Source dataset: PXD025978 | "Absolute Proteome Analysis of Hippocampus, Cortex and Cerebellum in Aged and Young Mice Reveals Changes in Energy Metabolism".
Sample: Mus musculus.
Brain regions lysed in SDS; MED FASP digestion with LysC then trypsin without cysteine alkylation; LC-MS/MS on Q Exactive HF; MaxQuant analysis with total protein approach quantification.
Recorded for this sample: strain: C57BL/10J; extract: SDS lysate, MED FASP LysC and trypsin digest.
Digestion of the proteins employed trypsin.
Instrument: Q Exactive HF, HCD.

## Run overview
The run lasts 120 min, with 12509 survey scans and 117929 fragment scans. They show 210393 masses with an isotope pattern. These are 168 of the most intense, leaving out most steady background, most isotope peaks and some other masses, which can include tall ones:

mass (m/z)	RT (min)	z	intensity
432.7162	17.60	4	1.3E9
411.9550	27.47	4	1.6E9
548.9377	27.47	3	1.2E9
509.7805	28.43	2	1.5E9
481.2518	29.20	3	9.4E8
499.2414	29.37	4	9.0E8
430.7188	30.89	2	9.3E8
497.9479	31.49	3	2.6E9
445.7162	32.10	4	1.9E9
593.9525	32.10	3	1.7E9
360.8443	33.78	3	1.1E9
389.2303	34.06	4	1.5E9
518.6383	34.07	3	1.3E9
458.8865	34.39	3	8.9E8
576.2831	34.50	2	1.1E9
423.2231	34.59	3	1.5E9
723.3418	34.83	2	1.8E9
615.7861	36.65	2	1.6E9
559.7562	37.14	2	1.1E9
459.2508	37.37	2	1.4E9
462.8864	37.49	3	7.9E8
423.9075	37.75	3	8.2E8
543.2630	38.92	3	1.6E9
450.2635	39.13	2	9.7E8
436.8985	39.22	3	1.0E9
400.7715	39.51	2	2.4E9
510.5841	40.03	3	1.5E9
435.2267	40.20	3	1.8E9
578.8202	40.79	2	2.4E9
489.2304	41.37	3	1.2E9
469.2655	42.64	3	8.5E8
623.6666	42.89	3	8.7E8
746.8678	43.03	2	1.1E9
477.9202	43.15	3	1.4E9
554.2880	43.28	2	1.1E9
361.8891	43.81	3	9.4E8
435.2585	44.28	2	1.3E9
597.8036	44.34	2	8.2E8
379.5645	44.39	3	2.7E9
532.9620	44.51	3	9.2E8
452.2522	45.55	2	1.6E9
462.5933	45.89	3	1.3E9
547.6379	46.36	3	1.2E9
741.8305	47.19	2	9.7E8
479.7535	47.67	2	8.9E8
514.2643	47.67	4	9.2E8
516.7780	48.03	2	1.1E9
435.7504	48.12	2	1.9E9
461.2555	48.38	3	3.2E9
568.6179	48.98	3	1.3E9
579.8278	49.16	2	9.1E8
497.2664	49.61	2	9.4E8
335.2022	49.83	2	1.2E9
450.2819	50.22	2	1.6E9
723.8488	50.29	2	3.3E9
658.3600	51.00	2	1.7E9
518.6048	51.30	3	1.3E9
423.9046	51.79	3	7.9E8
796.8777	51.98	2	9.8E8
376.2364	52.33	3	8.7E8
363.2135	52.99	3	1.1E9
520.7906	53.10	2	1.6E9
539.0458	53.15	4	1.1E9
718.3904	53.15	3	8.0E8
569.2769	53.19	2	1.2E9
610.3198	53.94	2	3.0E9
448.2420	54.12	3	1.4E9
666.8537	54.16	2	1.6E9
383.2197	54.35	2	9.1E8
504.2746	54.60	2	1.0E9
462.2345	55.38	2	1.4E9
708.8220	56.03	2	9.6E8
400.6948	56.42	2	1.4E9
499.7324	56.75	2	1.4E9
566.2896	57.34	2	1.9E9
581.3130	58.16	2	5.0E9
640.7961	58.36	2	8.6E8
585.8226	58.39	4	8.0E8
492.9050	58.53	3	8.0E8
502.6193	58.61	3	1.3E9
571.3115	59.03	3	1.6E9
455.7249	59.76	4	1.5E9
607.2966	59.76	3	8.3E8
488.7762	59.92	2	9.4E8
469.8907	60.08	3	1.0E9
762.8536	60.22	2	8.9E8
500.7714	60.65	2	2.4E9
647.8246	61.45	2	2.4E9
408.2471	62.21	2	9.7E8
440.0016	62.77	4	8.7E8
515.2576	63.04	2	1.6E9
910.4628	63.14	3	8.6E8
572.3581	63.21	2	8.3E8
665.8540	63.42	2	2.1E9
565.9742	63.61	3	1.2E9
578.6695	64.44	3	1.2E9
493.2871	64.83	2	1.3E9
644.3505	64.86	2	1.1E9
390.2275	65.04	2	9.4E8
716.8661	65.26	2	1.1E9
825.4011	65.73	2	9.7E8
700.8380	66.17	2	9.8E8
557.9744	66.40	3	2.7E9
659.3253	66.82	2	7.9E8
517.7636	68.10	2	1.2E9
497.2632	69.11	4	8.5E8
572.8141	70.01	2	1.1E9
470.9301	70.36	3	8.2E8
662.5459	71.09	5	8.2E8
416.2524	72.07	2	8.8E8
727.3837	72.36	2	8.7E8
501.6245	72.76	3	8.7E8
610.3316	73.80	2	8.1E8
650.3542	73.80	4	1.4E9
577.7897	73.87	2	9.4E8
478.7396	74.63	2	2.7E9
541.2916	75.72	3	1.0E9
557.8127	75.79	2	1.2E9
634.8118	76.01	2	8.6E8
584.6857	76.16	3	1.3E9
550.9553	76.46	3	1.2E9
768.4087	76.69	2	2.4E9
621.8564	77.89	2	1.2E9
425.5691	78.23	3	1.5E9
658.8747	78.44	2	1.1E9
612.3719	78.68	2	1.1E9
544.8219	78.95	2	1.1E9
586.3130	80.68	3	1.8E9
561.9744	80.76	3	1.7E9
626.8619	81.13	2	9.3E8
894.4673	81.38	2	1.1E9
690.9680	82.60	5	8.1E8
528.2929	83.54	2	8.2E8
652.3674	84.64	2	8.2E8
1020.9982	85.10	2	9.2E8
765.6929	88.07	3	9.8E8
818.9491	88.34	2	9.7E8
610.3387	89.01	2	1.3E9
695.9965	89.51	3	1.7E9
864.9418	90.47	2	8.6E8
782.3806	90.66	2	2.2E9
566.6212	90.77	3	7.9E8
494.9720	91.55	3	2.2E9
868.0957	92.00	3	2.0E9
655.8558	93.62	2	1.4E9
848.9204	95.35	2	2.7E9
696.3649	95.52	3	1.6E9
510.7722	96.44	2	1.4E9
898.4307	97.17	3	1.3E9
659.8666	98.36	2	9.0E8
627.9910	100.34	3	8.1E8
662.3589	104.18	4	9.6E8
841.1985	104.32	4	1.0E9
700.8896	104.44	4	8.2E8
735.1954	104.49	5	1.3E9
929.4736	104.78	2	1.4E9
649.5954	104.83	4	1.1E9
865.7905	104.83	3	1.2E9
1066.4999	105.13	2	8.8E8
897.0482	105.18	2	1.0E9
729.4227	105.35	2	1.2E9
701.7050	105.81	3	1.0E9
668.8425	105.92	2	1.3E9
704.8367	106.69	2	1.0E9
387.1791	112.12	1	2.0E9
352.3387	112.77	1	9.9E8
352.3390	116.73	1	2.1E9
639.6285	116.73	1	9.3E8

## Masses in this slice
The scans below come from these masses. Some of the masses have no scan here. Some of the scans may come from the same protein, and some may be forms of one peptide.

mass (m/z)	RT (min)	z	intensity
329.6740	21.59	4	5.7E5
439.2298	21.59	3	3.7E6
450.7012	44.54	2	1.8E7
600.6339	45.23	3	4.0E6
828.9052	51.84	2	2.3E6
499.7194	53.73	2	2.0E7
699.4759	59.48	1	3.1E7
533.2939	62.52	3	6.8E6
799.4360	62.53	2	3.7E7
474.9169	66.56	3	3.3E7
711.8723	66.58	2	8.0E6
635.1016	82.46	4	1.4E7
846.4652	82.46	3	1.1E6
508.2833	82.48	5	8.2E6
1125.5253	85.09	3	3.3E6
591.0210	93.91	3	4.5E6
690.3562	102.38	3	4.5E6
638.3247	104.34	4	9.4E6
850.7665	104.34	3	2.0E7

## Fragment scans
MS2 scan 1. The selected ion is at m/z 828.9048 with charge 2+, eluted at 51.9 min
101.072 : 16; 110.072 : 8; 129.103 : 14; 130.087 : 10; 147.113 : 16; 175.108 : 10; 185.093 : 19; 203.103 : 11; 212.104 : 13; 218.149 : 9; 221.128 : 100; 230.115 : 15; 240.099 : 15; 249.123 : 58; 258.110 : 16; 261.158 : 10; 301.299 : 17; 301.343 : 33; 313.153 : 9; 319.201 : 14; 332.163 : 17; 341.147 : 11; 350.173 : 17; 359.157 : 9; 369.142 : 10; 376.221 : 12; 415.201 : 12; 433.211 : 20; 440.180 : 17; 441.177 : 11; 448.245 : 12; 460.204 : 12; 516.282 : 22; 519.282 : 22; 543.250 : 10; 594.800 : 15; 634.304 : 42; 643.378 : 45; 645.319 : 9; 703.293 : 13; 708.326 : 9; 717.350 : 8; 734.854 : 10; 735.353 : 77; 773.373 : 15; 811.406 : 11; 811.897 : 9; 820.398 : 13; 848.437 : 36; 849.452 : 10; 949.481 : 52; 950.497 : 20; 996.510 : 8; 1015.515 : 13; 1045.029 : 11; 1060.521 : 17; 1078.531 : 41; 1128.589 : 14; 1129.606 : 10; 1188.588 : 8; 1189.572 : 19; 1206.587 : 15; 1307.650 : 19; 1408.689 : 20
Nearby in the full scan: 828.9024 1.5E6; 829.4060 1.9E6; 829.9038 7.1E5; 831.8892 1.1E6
Plausible peptides:
- EQEAAIEIQEPSANK: 0.98
Source protein: PHD finger protein 3 (Phf3, B2RQG2)
Annotation:
y1: 147.11
y2: 261.16
y5: 516.28
y6: 645.32
y7: 773.37
y9: 1015.52
y10: 1128.59
b2: 258.11
y1-H2O: 129.10
y1-NH3: 130.09
b2-H2O: 240.10
b3-H2O: 369.14
b4-H2O: 440.18
a2: 230.12
a3: 359.16
p-NH3^2+: 820.40
immonium Q: 101.07
Probably mixed in: TFTTQETITNAETAK, charge 2, m/z 828.41; its peaks: y2 218.15, b2 249.12, y3 319.20, b3 350.17, y4 448.25, y5 519.28, b6 708.33

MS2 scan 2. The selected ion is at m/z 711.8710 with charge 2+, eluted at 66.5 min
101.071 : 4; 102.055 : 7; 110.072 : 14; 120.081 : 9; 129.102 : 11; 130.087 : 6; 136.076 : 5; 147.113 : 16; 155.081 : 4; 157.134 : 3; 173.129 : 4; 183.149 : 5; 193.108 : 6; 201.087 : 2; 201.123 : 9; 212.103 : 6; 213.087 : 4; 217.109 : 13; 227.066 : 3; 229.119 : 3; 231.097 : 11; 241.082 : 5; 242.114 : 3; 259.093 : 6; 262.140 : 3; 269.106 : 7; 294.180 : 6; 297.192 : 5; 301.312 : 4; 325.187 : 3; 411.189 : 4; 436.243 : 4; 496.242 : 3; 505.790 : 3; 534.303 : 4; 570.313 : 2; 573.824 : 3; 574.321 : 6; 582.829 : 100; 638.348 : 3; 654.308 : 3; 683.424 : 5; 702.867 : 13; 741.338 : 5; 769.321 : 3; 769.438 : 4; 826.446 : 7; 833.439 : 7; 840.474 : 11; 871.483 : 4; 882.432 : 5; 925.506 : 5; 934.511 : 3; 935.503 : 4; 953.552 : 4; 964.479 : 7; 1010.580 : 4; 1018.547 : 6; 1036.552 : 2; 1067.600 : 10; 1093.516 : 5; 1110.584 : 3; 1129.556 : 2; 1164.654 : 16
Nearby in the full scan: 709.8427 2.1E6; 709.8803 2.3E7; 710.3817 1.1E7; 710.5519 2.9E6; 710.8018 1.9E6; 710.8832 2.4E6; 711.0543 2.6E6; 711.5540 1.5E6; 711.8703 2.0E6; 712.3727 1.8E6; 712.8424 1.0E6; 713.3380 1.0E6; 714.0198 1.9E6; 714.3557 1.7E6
Plausible peptides:
- EEPGGLATRFAFK: 0.99
Source protein: RasGAP-activating-like protein 1 (Rasal1, Q9Z268)
Annotation:
y1: 147.11
y2: 294.18
y6: 769.44
y7: 840.47
y8: 953.55
y9: 1010.58
y9^2+: 505.79
y10: 1067.60
y10^2+: 534.30
y11: 1164.65
y11^2+: 582.83
b2: 259.09
b7: 654.31
b11: 1129.56
y1-H2O: 129.10
y1-NH3: 130.09
y11-H2O^2+: 573.82
y11-NH3^2+: 574.32
y12-H2O^2+: 638.35
b2-H2O: 241.08
a1: 102.06
a2: 231.10
p-H2O^2+: 702.87
internal-PG: 155.08
internal-PGG: 212.10
internal-PGGL: 325.19
immonium F: 120.08

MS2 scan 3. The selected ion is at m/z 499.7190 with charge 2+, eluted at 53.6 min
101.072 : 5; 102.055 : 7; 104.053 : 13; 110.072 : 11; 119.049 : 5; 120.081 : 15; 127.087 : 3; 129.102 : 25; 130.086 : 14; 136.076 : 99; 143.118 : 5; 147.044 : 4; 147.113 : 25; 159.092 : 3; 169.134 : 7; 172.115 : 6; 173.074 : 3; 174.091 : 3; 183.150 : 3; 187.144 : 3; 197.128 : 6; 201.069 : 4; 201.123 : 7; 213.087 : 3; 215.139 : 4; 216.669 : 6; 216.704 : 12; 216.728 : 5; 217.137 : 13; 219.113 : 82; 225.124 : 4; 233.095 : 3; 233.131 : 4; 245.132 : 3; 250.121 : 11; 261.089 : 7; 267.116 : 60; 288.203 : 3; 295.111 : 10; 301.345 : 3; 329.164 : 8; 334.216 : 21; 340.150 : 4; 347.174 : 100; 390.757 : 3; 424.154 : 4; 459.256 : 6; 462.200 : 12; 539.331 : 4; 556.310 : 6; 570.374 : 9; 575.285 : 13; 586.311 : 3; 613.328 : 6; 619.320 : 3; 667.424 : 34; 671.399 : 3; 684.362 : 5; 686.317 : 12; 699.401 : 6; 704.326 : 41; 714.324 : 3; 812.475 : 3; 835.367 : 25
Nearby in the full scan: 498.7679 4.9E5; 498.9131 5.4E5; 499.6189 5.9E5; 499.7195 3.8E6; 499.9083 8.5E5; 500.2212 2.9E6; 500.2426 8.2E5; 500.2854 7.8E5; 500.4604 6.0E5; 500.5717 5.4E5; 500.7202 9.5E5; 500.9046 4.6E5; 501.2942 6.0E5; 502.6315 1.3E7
Plausible peptides:
- YMELDPCK: 0.99
Source protein: RasGAP-activating-like protein 1 (Rasal1, Q9Z268)
Annotation:
y1: 147.11
y2: 250.12
y3: 347.17
y4: 462.20
y5: 575.29
y6: 704.33
y7: 835.37
b2: 295.11
b3: 424.15
y1-H2O: 129.10
y1-NH3: 130.09
y2-NH3: 233.10
y3-H2O: 329.16
y6-H2O: 686.32
a2: 267.12
internal-PC-CO: 173.07
internal-PC: 201.07
internal-DP: 213.09
internal-ME: 261.09
immonium E: 102.06
immonium M: 104.05
immonium Y: 136.08

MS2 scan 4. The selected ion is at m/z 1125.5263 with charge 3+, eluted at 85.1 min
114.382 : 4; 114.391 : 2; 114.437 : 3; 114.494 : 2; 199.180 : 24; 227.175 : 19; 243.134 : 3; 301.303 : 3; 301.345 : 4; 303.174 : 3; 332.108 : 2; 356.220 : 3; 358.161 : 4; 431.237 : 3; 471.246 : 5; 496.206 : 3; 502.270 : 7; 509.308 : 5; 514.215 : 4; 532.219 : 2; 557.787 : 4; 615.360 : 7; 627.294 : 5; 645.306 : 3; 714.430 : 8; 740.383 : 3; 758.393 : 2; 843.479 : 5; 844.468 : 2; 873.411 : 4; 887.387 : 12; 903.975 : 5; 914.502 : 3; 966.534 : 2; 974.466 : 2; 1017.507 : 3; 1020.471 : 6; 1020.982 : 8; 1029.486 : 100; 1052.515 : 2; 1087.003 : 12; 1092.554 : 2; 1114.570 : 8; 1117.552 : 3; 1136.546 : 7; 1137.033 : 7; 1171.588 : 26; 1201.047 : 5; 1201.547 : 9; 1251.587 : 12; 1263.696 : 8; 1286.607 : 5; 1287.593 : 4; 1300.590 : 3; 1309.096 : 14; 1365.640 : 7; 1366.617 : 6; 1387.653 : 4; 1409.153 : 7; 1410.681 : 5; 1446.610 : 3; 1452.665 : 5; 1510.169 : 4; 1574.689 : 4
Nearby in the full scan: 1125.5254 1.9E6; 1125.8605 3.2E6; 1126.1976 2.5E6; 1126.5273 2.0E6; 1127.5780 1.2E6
Plausible peptides:
- LLEDSSLDTEVDPGRDSSATDGPCAEVLAQQR: 0.99
Source protein: RasGAP-activating-like protein 1 (Rasal1, Q9Z268)
Annotation:
y2: 303.17
y3: 431.24
y4: 502.27
y5: 615.36
y6: 714.43
y7: 843.48
y8: 914.50
y9: 1017.51
y10: 1114.57
y10^2+: 557.79
y11: 1171.59
y12: 1286.61
y13: 1387.65
y20^2+: 1029.49
y21^2+: 1087.00
y22^2+: 1136.55
y23^2+: 1201.05
y24^2+: 1251.59
y25^2+: 1309.10
y26^2+: 1365.64
y27^2+: 1409.15
y28^2+: 1452.67
y29^2+: 1510.17
y30^2+: 1574.69
b2: 227.18
b3: 356.22
b4: 471.25
b6: 645.31
b7: 758.39
b8: 873.41
b9: 974.47
y20-H2O^2+: 1020.47
y20-NH3^2+: 1020.98
y25-NH3^2+: 1300.59
b6-H2O: 627.29
b7-H2O: 740.38
a2: 199.18
internal-LE: 243.13
internal-EDS: 332.11
internal-LED: 358.16
y23^2+ isotope: 1201.55

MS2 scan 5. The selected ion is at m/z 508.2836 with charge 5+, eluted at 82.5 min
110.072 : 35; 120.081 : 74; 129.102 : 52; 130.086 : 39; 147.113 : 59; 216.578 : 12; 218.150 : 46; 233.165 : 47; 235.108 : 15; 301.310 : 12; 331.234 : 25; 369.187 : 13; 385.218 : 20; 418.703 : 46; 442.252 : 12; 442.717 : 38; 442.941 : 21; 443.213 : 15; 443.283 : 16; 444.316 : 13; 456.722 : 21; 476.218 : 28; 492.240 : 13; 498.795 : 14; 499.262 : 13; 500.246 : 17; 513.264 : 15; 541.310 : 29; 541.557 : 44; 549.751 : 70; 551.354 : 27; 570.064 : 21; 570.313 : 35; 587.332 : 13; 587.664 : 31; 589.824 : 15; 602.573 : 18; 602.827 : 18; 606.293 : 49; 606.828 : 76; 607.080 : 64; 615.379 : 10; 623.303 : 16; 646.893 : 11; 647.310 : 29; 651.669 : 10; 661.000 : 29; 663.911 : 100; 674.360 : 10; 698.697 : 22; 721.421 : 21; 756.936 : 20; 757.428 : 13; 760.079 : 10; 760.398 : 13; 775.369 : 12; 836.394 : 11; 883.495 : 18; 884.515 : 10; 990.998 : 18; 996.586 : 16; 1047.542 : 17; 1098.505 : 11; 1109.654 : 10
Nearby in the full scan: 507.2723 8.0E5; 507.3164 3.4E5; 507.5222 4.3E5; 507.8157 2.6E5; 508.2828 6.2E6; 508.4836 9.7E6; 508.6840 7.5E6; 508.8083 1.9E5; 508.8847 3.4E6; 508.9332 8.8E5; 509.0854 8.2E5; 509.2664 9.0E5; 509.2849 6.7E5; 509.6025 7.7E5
Plausible peptides:
- LFDLRDQHADPQTSRSLLLLAK: 0.99
Source protein: RasGAP-activating-like protein 1 (Rasal1, Q9Z268)
Annotation:
y1: 147.11
y2: 218.15
y3: 331.23
y4: 444.32
y10^2+: 551.35
y11^2+: 615.38
y12^2+: 663.91
y12^3+: 442.94
y13^2+: 721.42
y14^2+: 756.94
b6: 760.40
b8^2+: 513.26
b10^2+: 606.29
b16^3+: 623.30
b17^2+: 991.00
b17^3+: 661.00
b18^2+: 1047.54
b18^3+: 698.70
y1-H2O: 129.10
y1-NH3: 130.09
a2: 233.17
internal-DLR: 385.22
internal-DLRD: 500.25
immonium H: 110.07
immonium F: 120.08

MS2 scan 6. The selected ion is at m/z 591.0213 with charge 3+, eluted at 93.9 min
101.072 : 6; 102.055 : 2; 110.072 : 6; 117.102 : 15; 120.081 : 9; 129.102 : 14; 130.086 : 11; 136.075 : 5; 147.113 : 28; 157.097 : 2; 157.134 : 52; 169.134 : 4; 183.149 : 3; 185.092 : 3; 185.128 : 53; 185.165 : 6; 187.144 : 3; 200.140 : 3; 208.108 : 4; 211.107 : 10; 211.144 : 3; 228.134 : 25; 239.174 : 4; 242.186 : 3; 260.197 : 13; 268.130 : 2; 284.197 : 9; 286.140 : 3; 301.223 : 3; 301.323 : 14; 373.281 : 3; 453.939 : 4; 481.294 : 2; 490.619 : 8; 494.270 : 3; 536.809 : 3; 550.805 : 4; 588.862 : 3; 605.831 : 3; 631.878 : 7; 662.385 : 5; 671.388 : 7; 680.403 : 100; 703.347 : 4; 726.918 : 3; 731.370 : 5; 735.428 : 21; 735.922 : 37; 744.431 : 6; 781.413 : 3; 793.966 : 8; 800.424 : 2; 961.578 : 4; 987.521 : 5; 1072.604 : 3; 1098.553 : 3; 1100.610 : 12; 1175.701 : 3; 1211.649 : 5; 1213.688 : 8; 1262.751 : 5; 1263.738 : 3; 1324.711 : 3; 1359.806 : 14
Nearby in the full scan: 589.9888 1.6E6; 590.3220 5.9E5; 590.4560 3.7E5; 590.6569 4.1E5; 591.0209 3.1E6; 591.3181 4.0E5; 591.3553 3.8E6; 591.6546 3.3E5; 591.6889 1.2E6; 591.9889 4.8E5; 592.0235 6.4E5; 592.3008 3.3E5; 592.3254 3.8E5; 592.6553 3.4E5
Plausible peptides:
- ALVQPSTIVREGFLLK: 0.99
Source protein: RasGAP-activating-like protein 1 (Rasal1, Q9Z268)
Annotation:
y1: 147.11
y2: 260.20
y3: 373.28
y3^2+: 187.14
y8: 961.58
y8^2+: 481.29
y11: 1262.75
y11^2+: 631.88
y12: 1359.81
y12^2+: 680.40
y13^2+: 744.43
y14^2+: 793.97
b2: 185.13
b3: 284.20
y1-H2O: 129.10
y1-NH3: 130.09
y2-H2O: 242.19
y13-H2O^2+: 735.43
y13-NH3^2+: 735.92
a2: 157.13
internal-PS-CO: 157.10
internal-PS: 185.09
internal-VQ-CO: 200.14
internal-VQ: 228.13
internal-PST-H2O: 268.13
internal-PST: 286.14
immonium Q: 101.07
immonium E: 102.06
immonium F: 120.08

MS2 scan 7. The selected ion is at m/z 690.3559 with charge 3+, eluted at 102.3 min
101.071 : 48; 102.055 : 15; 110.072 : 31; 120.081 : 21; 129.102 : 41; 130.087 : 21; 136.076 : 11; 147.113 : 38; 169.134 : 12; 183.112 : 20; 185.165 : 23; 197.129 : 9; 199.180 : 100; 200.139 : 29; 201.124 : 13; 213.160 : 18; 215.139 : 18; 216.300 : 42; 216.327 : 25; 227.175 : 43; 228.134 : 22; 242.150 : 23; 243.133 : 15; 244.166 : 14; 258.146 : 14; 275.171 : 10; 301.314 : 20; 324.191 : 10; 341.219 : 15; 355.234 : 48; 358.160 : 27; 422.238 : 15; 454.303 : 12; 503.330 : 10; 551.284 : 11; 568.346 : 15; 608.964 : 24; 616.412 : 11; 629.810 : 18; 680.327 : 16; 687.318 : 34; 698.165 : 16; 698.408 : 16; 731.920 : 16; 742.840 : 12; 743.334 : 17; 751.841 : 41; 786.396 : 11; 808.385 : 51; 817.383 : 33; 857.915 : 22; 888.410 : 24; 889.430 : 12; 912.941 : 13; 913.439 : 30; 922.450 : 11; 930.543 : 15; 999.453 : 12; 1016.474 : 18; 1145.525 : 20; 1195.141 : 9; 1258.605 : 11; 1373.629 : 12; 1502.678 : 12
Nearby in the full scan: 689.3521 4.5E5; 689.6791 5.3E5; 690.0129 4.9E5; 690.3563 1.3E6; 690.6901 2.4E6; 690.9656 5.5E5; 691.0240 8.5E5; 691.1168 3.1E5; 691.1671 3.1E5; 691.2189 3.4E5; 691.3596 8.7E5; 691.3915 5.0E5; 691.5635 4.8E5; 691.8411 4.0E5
Plausible peptides:
- LLQVLEDLEQAHEEFQK: 0.99
Source protein: RasGAP-activating-like protein 1 (Rasal1, Q9Z268)
Annotation:
y1: 147.11
y2: 275.17
y3: 422.24
y4: 551.28
y5: 680.33
y6: 817.38
y7: 888.41
y8: 1016.47
y9: 1145.53
y10: 1258.61
y10^2+: 629.81
y11: 1373.63
y11^2+: 687.32
y12: 1502.68
y12^2+: 751.84
y13^2+: 808.39
y14^2+: 857.92
b2: 227.18
b3: 355.23
b4: 454.30
y1-H2O: 129.10
y1-NH3: 130.09
y2-NH3: 258.15
y8-NH3: 999.45
y12-H2O^2+: 742.84
y12-NH3^2+: 743.33
y15-H2O^2+: 912.94
y15-NH3^2+: 913.44
b15-NH3^2+: 889.43
a2: 199.18
internal-VL-CO: 185.17
internal-QV-CO: 200.14
internal-VL: 213.16
internal-LE-CO: 215.14
internal-QV: 228.13
internal-LQ: 242.15
internal-LE: 243.13
internal-LQV: 341.22
internal-LED: 358.16
immonium Q: 101.07
immonium E: 102.06
immonium H: 110.07
immonium F: 120.08

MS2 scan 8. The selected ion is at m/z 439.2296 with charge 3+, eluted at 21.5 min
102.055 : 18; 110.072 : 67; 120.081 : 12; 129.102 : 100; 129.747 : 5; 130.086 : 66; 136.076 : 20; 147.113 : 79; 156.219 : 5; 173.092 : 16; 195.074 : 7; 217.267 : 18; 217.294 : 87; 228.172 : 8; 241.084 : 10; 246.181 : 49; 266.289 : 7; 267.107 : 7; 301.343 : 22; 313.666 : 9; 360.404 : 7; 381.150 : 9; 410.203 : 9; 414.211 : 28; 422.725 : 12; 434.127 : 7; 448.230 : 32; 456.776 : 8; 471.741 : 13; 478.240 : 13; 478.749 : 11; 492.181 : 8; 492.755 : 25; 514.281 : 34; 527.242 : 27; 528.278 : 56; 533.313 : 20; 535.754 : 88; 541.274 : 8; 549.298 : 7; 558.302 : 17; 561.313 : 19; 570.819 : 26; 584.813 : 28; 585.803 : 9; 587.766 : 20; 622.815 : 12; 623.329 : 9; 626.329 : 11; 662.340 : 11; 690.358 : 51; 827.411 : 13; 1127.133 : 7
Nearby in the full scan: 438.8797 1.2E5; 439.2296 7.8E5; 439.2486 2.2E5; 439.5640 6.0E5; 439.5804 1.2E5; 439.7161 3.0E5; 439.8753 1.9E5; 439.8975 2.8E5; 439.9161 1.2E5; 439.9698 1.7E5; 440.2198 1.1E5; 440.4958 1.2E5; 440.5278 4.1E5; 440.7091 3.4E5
Plausible peptides:
- RFSGIEHQDVK: 0.99
Source protein: RasGAP-activating-like protein 1 (Rasal1, Q9Z268)
Annotation:
y1: 147.11
y2: 246.18
y5: 626.33
y5^2+: 313.67
b4: 448.23
b5: 561.31
b6: 690.36
b7: 827.41
b7^2+: 414.21
b8^2+: 478.24
b9^2+: 535.75
y1-H2O: 129.10
y1-NH3: 130.09
y2-H2O: 228.17
b9-NH3^2+: 527.24
internal-EH: 267.11
internal-HQD: 381.15
immonium E: 102.06
immonium H: 110.07
immonium F: 120.08

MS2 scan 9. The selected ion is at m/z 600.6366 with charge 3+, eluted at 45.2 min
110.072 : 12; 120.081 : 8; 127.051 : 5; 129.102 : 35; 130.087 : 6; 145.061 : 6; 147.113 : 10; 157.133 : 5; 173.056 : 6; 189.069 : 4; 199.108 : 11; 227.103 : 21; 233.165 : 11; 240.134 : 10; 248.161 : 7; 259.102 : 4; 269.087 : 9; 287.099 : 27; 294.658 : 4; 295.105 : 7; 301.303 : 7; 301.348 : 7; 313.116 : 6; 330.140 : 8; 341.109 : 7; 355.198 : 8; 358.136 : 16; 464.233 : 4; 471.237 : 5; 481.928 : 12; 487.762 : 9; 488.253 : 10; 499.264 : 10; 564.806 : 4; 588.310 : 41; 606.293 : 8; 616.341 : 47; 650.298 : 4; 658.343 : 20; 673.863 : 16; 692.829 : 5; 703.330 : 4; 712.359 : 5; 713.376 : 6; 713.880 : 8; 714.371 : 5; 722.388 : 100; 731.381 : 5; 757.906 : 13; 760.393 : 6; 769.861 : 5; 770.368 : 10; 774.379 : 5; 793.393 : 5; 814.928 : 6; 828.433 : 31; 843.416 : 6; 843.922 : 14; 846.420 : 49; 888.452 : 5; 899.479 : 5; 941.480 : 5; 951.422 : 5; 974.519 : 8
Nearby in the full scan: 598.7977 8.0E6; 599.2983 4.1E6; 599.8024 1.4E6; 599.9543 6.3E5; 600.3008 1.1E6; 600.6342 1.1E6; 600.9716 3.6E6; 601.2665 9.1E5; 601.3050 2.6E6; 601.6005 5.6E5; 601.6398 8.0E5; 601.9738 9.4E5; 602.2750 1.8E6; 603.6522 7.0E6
Plausible peptides:
- LFDLRDQHADPQTSR via the M+1 peak: 0.80
- anything else: 0.20
Source protein: RasGAP-activating-like protein 1 (Rasal1, Q9Z268), if the peptide is right
Annotation:
y5: 588.31
y5^2+: 294.66
y6: 703.33
y7: 774.38
y12^2+: 712.36
y13^2+: 769.86
y14^2+: 843.42
b6: 760.39
b7: 888.45
b10^2+: 606.29
a2: 233.17
immonium H: 110.07
immonium F: 120.08
y13^2+ isotope: 770.37
y14^2+ isotope: 843.92

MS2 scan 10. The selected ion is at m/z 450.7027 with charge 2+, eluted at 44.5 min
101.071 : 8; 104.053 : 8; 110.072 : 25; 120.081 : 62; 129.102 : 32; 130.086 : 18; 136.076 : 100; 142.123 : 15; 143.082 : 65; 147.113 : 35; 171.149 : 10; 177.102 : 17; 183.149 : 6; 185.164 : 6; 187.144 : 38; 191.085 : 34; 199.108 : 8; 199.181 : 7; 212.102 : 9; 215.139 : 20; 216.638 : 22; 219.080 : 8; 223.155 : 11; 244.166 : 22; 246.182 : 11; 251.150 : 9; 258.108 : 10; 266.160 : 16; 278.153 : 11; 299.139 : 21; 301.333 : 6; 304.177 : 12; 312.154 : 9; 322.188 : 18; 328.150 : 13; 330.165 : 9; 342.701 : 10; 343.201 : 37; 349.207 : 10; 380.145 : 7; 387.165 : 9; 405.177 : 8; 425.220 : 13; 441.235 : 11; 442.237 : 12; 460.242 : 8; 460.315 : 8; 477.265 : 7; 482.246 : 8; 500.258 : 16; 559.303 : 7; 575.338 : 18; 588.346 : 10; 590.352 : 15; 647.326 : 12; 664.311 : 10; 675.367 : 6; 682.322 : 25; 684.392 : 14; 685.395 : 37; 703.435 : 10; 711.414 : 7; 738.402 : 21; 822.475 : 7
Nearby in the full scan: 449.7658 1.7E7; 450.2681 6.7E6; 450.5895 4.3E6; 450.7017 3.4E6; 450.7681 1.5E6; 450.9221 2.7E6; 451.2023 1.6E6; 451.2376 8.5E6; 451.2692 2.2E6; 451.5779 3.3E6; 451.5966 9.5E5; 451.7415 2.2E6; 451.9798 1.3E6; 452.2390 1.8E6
Plausible peptides:
- SMEQFMK: 0.98
Source protein: RasGAP-activating-like protein 1 (Rasal1, Q9Z268)
Annotation:
y1: 147.11
y2: 278.15
y3: 425.22
y5: 682.32
b2: 219.08
y1-H2O: 129.10
y1-NH3: 130.09
y5-H2O: 664.31
a2: 191.09
internal-EQF-H2O: 387.17
internal-EQF: 405.18
immonium Q: 101.07
immonium M: 104.05
immonium F: 120.08

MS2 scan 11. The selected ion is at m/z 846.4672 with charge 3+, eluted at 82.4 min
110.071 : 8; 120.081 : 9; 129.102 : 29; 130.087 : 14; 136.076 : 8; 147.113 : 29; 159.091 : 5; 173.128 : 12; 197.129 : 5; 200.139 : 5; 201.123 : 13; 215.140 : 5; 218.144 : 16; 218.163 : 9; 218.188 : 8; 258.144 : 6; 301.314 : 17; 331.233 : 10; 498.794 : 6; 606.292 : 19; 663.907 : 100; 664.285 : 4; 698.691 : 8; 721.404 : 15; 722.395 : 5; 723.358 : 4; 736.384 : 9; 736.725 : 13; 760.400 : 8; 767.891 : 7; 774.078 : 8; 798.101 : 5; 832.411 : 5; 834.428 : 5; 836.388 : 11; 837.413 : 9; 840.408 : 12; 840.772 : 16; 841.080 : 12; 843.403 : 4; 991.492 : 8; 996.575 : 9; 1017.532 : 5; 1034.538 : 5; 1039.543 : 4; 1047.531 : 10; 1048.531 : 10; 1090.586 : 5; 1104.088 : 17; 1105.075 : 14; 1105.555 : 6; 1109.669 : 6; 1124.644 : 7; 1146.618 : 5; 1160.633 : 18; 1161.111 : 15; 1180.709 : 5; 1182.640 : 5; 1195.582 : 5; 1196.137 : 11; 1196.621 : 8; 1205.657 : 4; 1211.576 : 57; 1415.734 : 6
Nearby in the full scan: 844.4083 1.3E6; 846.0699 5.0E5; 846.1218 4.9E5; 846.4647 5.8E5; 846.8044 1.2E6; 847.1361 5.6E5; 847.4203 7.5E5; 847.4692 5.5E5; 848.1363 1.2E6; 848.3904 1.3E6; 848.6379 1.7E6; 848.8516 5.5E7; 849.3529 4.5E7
The same neutral mass as scan 5, in a different charge state and at about the same time. The peaks in common include scan 5's b6, b10^2+, b18^2+, y1, y3 and y12^2+.
Plausible peptides:
- LFDLRDQHADPQTSRSLLLLAK: 0.90
Source protein: RasGAP-activating-like protein 1 (Rasal1, Q9Z268)
Annotation:
y1: 147.11
y3: 331.23
y12^2+: 663.91
y19^3+: 721.40
b6: 760.40
b10: 1211.58
b10^2+: 606.29
b18^2+: 1047.53
b19^2+: 1104.09
b20^2+: 1160.63
b21^2+: 1196.14
y1-H2O: 129.10
y1-NH3: 130.09
y2-H2O: 200.14
y2-NH3: 201.12
immonium H: 110.07
immonium F: 120.08

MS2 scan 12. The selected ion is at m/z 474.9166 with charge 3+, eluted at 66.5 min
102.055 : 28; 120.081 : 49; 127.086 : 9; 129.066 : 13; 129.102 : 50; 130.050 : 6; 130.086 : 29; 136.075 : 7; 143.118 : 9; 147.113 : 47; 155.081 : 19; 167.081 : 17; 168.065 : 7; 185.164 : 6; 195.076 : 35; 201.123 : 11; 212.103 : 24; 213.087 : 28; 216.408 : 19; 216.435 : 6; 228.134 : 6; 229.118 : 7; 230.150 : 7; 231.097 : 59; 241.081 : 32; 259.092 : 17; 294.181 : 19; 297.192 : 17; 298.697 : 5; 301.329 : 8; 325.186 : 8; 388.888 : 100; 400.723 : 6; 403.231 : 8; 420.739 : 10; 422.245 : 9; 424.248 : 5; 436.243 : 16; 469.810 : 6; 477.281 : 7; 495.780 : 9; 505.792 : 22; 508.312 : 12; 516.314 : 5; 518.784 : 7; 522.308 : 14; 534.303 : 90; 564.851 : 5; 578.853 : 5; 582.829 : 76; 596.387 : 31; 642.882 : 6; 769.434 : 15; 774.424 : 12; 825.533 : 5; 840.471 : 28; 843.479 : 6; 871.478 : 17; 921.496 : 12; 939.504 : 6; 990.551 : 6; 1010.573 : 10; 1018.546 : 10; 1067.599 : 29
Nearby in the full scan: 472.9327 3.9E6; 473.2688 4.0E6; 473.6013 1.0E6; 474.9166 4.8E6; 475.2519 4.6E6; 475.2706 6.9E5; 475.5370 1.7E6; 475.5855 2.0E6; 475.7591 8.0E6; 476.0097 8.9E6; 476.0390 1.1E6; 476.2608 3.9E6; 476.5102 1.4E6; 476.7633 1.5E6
The same neutral mass as scan 2, at another charge and at about the same time. Recurring here: that scan's y2, y6, y7, y9, y9^2+, y10, y10^2+ and y11^2+.
Plausible peptides:
- EEPGGLATRFAFK: 0.99
Source protein: RasGAP-activating-like protein 1 (Rasal1, Q9Z268)
Annotation:
y1: 147.11
y2: 294.18
y6: 769.43
y7: 840.47
y7^2+: 420.74
y8^2+: 477.28
y9: 1010.57
y9^2+: 505.79
y10: 1067.60
y10^2+: 534.30
y11^2+: 582.83
y11^3+: 388.89
b2: 259.09
y1-H2O: 129.10
y1-NH3: 130.09
b2-H2O: 241.08
a1: 102.06
a2: 231.10
internal-PG-CO: 127.09
internal-PG: 155.08
internal-PGG: 212.10
internal-GGL: 228.13
internal-PGGL: 325.19
immonium F: 120.08

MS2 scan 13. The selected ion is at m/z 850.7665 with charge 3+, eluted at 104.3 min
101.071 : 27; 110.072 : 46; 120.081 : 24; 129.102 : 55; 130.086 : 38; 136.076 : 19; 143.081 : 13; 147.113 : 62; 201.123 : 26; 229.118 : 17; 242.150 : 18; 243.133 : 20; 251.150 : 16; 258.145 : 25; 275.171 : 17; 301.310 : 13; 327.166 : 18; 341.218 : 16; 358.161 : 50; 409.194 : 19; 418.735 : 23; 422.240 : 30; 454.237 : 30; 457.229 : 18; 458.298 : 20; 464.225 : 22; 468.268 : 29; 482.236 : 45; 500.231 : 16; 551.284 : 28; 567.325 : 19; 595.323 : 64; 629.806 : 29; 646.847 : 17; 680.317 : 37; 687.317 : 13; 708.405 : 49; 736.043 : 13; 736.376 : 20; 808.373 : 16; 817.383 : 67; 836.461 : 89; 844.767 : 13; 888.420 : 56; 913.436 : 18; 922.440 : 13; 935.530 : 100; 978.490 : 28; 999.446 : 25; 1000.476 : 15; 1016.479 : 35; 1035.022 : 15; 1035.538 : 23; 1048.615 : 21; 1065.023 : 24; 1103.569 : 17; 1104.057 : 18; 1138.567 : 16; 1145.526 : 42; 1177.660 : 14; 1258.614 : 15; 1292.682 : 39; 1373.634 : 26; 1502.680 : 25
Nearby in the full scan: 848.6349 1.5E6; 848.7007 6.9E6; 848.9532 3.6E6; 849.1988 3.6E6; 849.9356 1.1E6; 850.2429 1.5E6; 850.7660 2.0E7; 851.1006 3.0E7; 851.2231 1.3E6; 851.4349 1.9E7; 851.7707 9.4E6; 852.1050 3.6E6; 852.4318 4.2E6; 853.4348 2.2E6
Relative to scan 7, this peptide measures about 481.23 Da heavier. Shared peaks include that scan's y7, y8, y9, y10, y10^2+, y11, y11^2+ and y12. Shifted by that mass: scan 7's b2 to 708.41 (b7 here), b3 to 836.46 (b8 here), b4 to 935.53 (b9 here).
Plausible peptides:
- AATTHLLQVLEDLEQAHEEFQK: 0.99
Source protein: RasGAP-activating-like protein 1 (Rasal1, Q9Z268)
Annotation:
y1: 147.11
y2: 275.17
y3: 422.24
y4: 551.28
y6: 817.38
y6^2+: 409.19
y7: 888.42
y8: 1016.48
y9: 1145.53
y10: 1258.61
y10^2+: 629.81
y11: 1373.63
y11^2+: 687.32
y12: 1502.68
y16^2+: 978.49
y17^2+: 1035.02
y18^2+: 1103.57
b2: 143.08
b5: 482.24
b6: 595.32
b7: 708.41
b8: 836.46
b8^2+: 418.74
b9: 935.53
b9^2+: 468.27
b10: 1048.62
b11: 1177.66
b12: 1292.68
b12^2+: 646.85
b19^2+: 1065.02
b20^2+: 1138.57
y1-H2O: 129.10
y1-NH3: 130.09
y2-NH3: 258.15
y8-NH3: 999.45
y8-NH3^2+: 500.23
y15-NH3^2+: 913.44
b4-H2O: 327.17
b5-H2O: 464.23
a5: 454.24
a6: 567.33
p-H2O^3+: 844.77
internal-DL-CO: 201.12
internal-DL: 229.12
internal-LQ: 242.15
internal-LE: 243.13
internal-HL: 251.15
internal-LQV: 341.22
internal-LED: 358.16
internal-VLED: 457.23
immonium Q: 101.07
immonium H: 110.07
immonium F: 120.08

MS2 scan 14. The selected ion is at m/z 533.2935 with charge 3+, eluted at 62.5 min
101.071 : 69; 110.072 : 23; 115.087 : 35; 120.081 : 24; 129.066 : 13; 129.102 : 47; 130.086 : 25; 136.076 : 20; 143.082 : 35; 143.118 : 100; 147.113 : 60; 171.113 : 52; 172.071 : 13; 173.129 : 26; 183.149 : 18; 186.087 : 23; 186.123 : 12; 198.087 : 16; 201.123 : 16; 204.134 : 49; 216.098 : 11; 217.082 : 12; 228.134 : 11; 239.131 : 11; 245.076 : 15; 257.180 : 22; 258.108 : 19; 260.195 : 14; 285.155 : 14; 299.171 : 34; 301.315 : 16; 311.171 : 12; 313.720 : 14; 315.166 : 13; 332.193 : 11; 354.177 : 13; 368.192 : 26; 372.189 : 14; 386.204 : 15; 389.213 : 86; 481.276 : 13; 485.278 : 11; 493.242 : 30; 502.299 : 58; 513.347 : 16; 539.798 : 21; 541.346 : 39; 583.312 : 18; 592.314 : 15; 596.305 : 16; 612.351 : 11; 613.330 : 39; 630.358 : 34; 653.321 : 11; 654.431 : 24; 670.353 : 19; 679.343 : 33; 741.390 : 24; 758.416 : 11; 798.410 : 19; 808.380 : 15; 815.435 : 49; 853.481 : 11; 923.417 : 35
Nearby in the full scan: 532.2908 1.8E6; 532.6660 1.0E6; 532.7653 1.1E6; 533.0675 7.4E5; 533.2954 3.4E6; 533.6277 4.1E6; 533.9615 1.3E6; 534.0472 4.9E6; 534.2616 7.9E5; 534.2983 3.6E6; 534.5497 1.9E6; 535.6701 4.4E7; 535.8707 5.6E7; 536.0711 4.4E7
Plausible peptides:
- AVQSIGNLGQQLGQGK: 0.99
Source protein: RasGAP-activating-like protein 1 (Rasal1, Q9Z268)
Annotation:
y1: 147.11
y2: 204.13
y3: 332.19
y4: 389.21
y5: 502.30
y6: 630.36
y7: 758.42
y8: 815.44
b2: 171.11
b3: 299.17
b4: 386.20
b7: 670.35
y1-H2O: 129.10
y1-NH3: 130.09
y2-H2O: 186.12
y3-NH3: 315.17
y4-NH3: 372.19
y6-NH3: 613.33
y7-NH3: 741.39
y8-NH3: 798.41
b4-H2O: 368.19
b5-H2O: 481.28
b7-NH3: 653.32
a2: 143.12
internal-GN: 172.07
internal-SI-CO: 173.13
internal-GQ: 186.09
internal-QS-H2O: 198.09
internal-SI: 201.12
internal-QS: 216.10
internal-VQ: 228.13
internal-IGN: 285.16
immonium Q: 101.07

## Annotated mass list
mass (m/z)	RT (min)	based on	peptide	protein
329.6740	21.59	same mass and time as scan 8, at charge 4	RFSGIEHQDVK	Rasal1
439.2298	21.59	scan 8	RFSGIEHQDVK	Rasal1
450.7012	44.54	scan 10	SMEQFMK	Rasal1
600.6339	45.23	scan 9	LFDLRDQHADPQTSR via the M+1 peak (uncertain)	Rasal1, if the peptide is right
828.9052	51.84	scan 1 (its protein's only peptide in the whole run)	EQEAAIEIQEPSANK	Phf3 (rests on one peptide)
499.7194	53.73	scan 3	YMELDPCK	Rasal1
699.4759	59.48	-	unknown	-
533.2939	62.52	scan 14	AVQSIGNLGQQLGQGK	Rasal1
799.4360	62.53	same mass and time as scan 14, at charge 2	AVQSIGNLGQQLGQGK	Rasal1
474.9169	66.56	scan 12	EEPGGLATRFAFK	Rasal1
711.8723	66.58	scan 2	EEPGGLATRFAFK	Rasal1
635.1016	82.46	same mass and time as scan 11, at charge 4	LFDLRDQHADPQTSRSLLLLAK	Rasal1
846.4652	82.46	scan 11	LFDLRDQHADPQTSRSLLLLAK	Rasal1
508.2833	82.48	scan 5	LFDLRDQHADPQTSRSLLLLAK	Rasal1
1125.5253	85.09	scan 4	LLEDSSLDTEVDPGRDSSATDGPCAEVLAQQR	Rasal1
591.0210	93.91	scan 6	ALVQPSTIVREGFLLK	Rasal1
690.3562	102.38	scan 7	LLQVLEDLEQAHEEFQK	Rasal1
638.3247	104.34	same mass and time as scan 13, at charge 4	AATTHLLQVLEDLEQAHEEFQK	Rasal1
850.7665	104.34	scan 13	AATTHLLQVLEDLEQAHEEFQK	Rasal1

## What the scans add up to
- Scans 2, 3, 4, 5, 6, 7, 8, 10, 11, 12, 13 and 14: 10 peptides of RasGAP-activating-like protein 1 (Rasal1, Q9Z268). These scans cover residues 349-355, 379-386, 450-460, 482-519, 559-574, 577-589 and 744-797 of its 799 residues. Scan 9 may belong here too.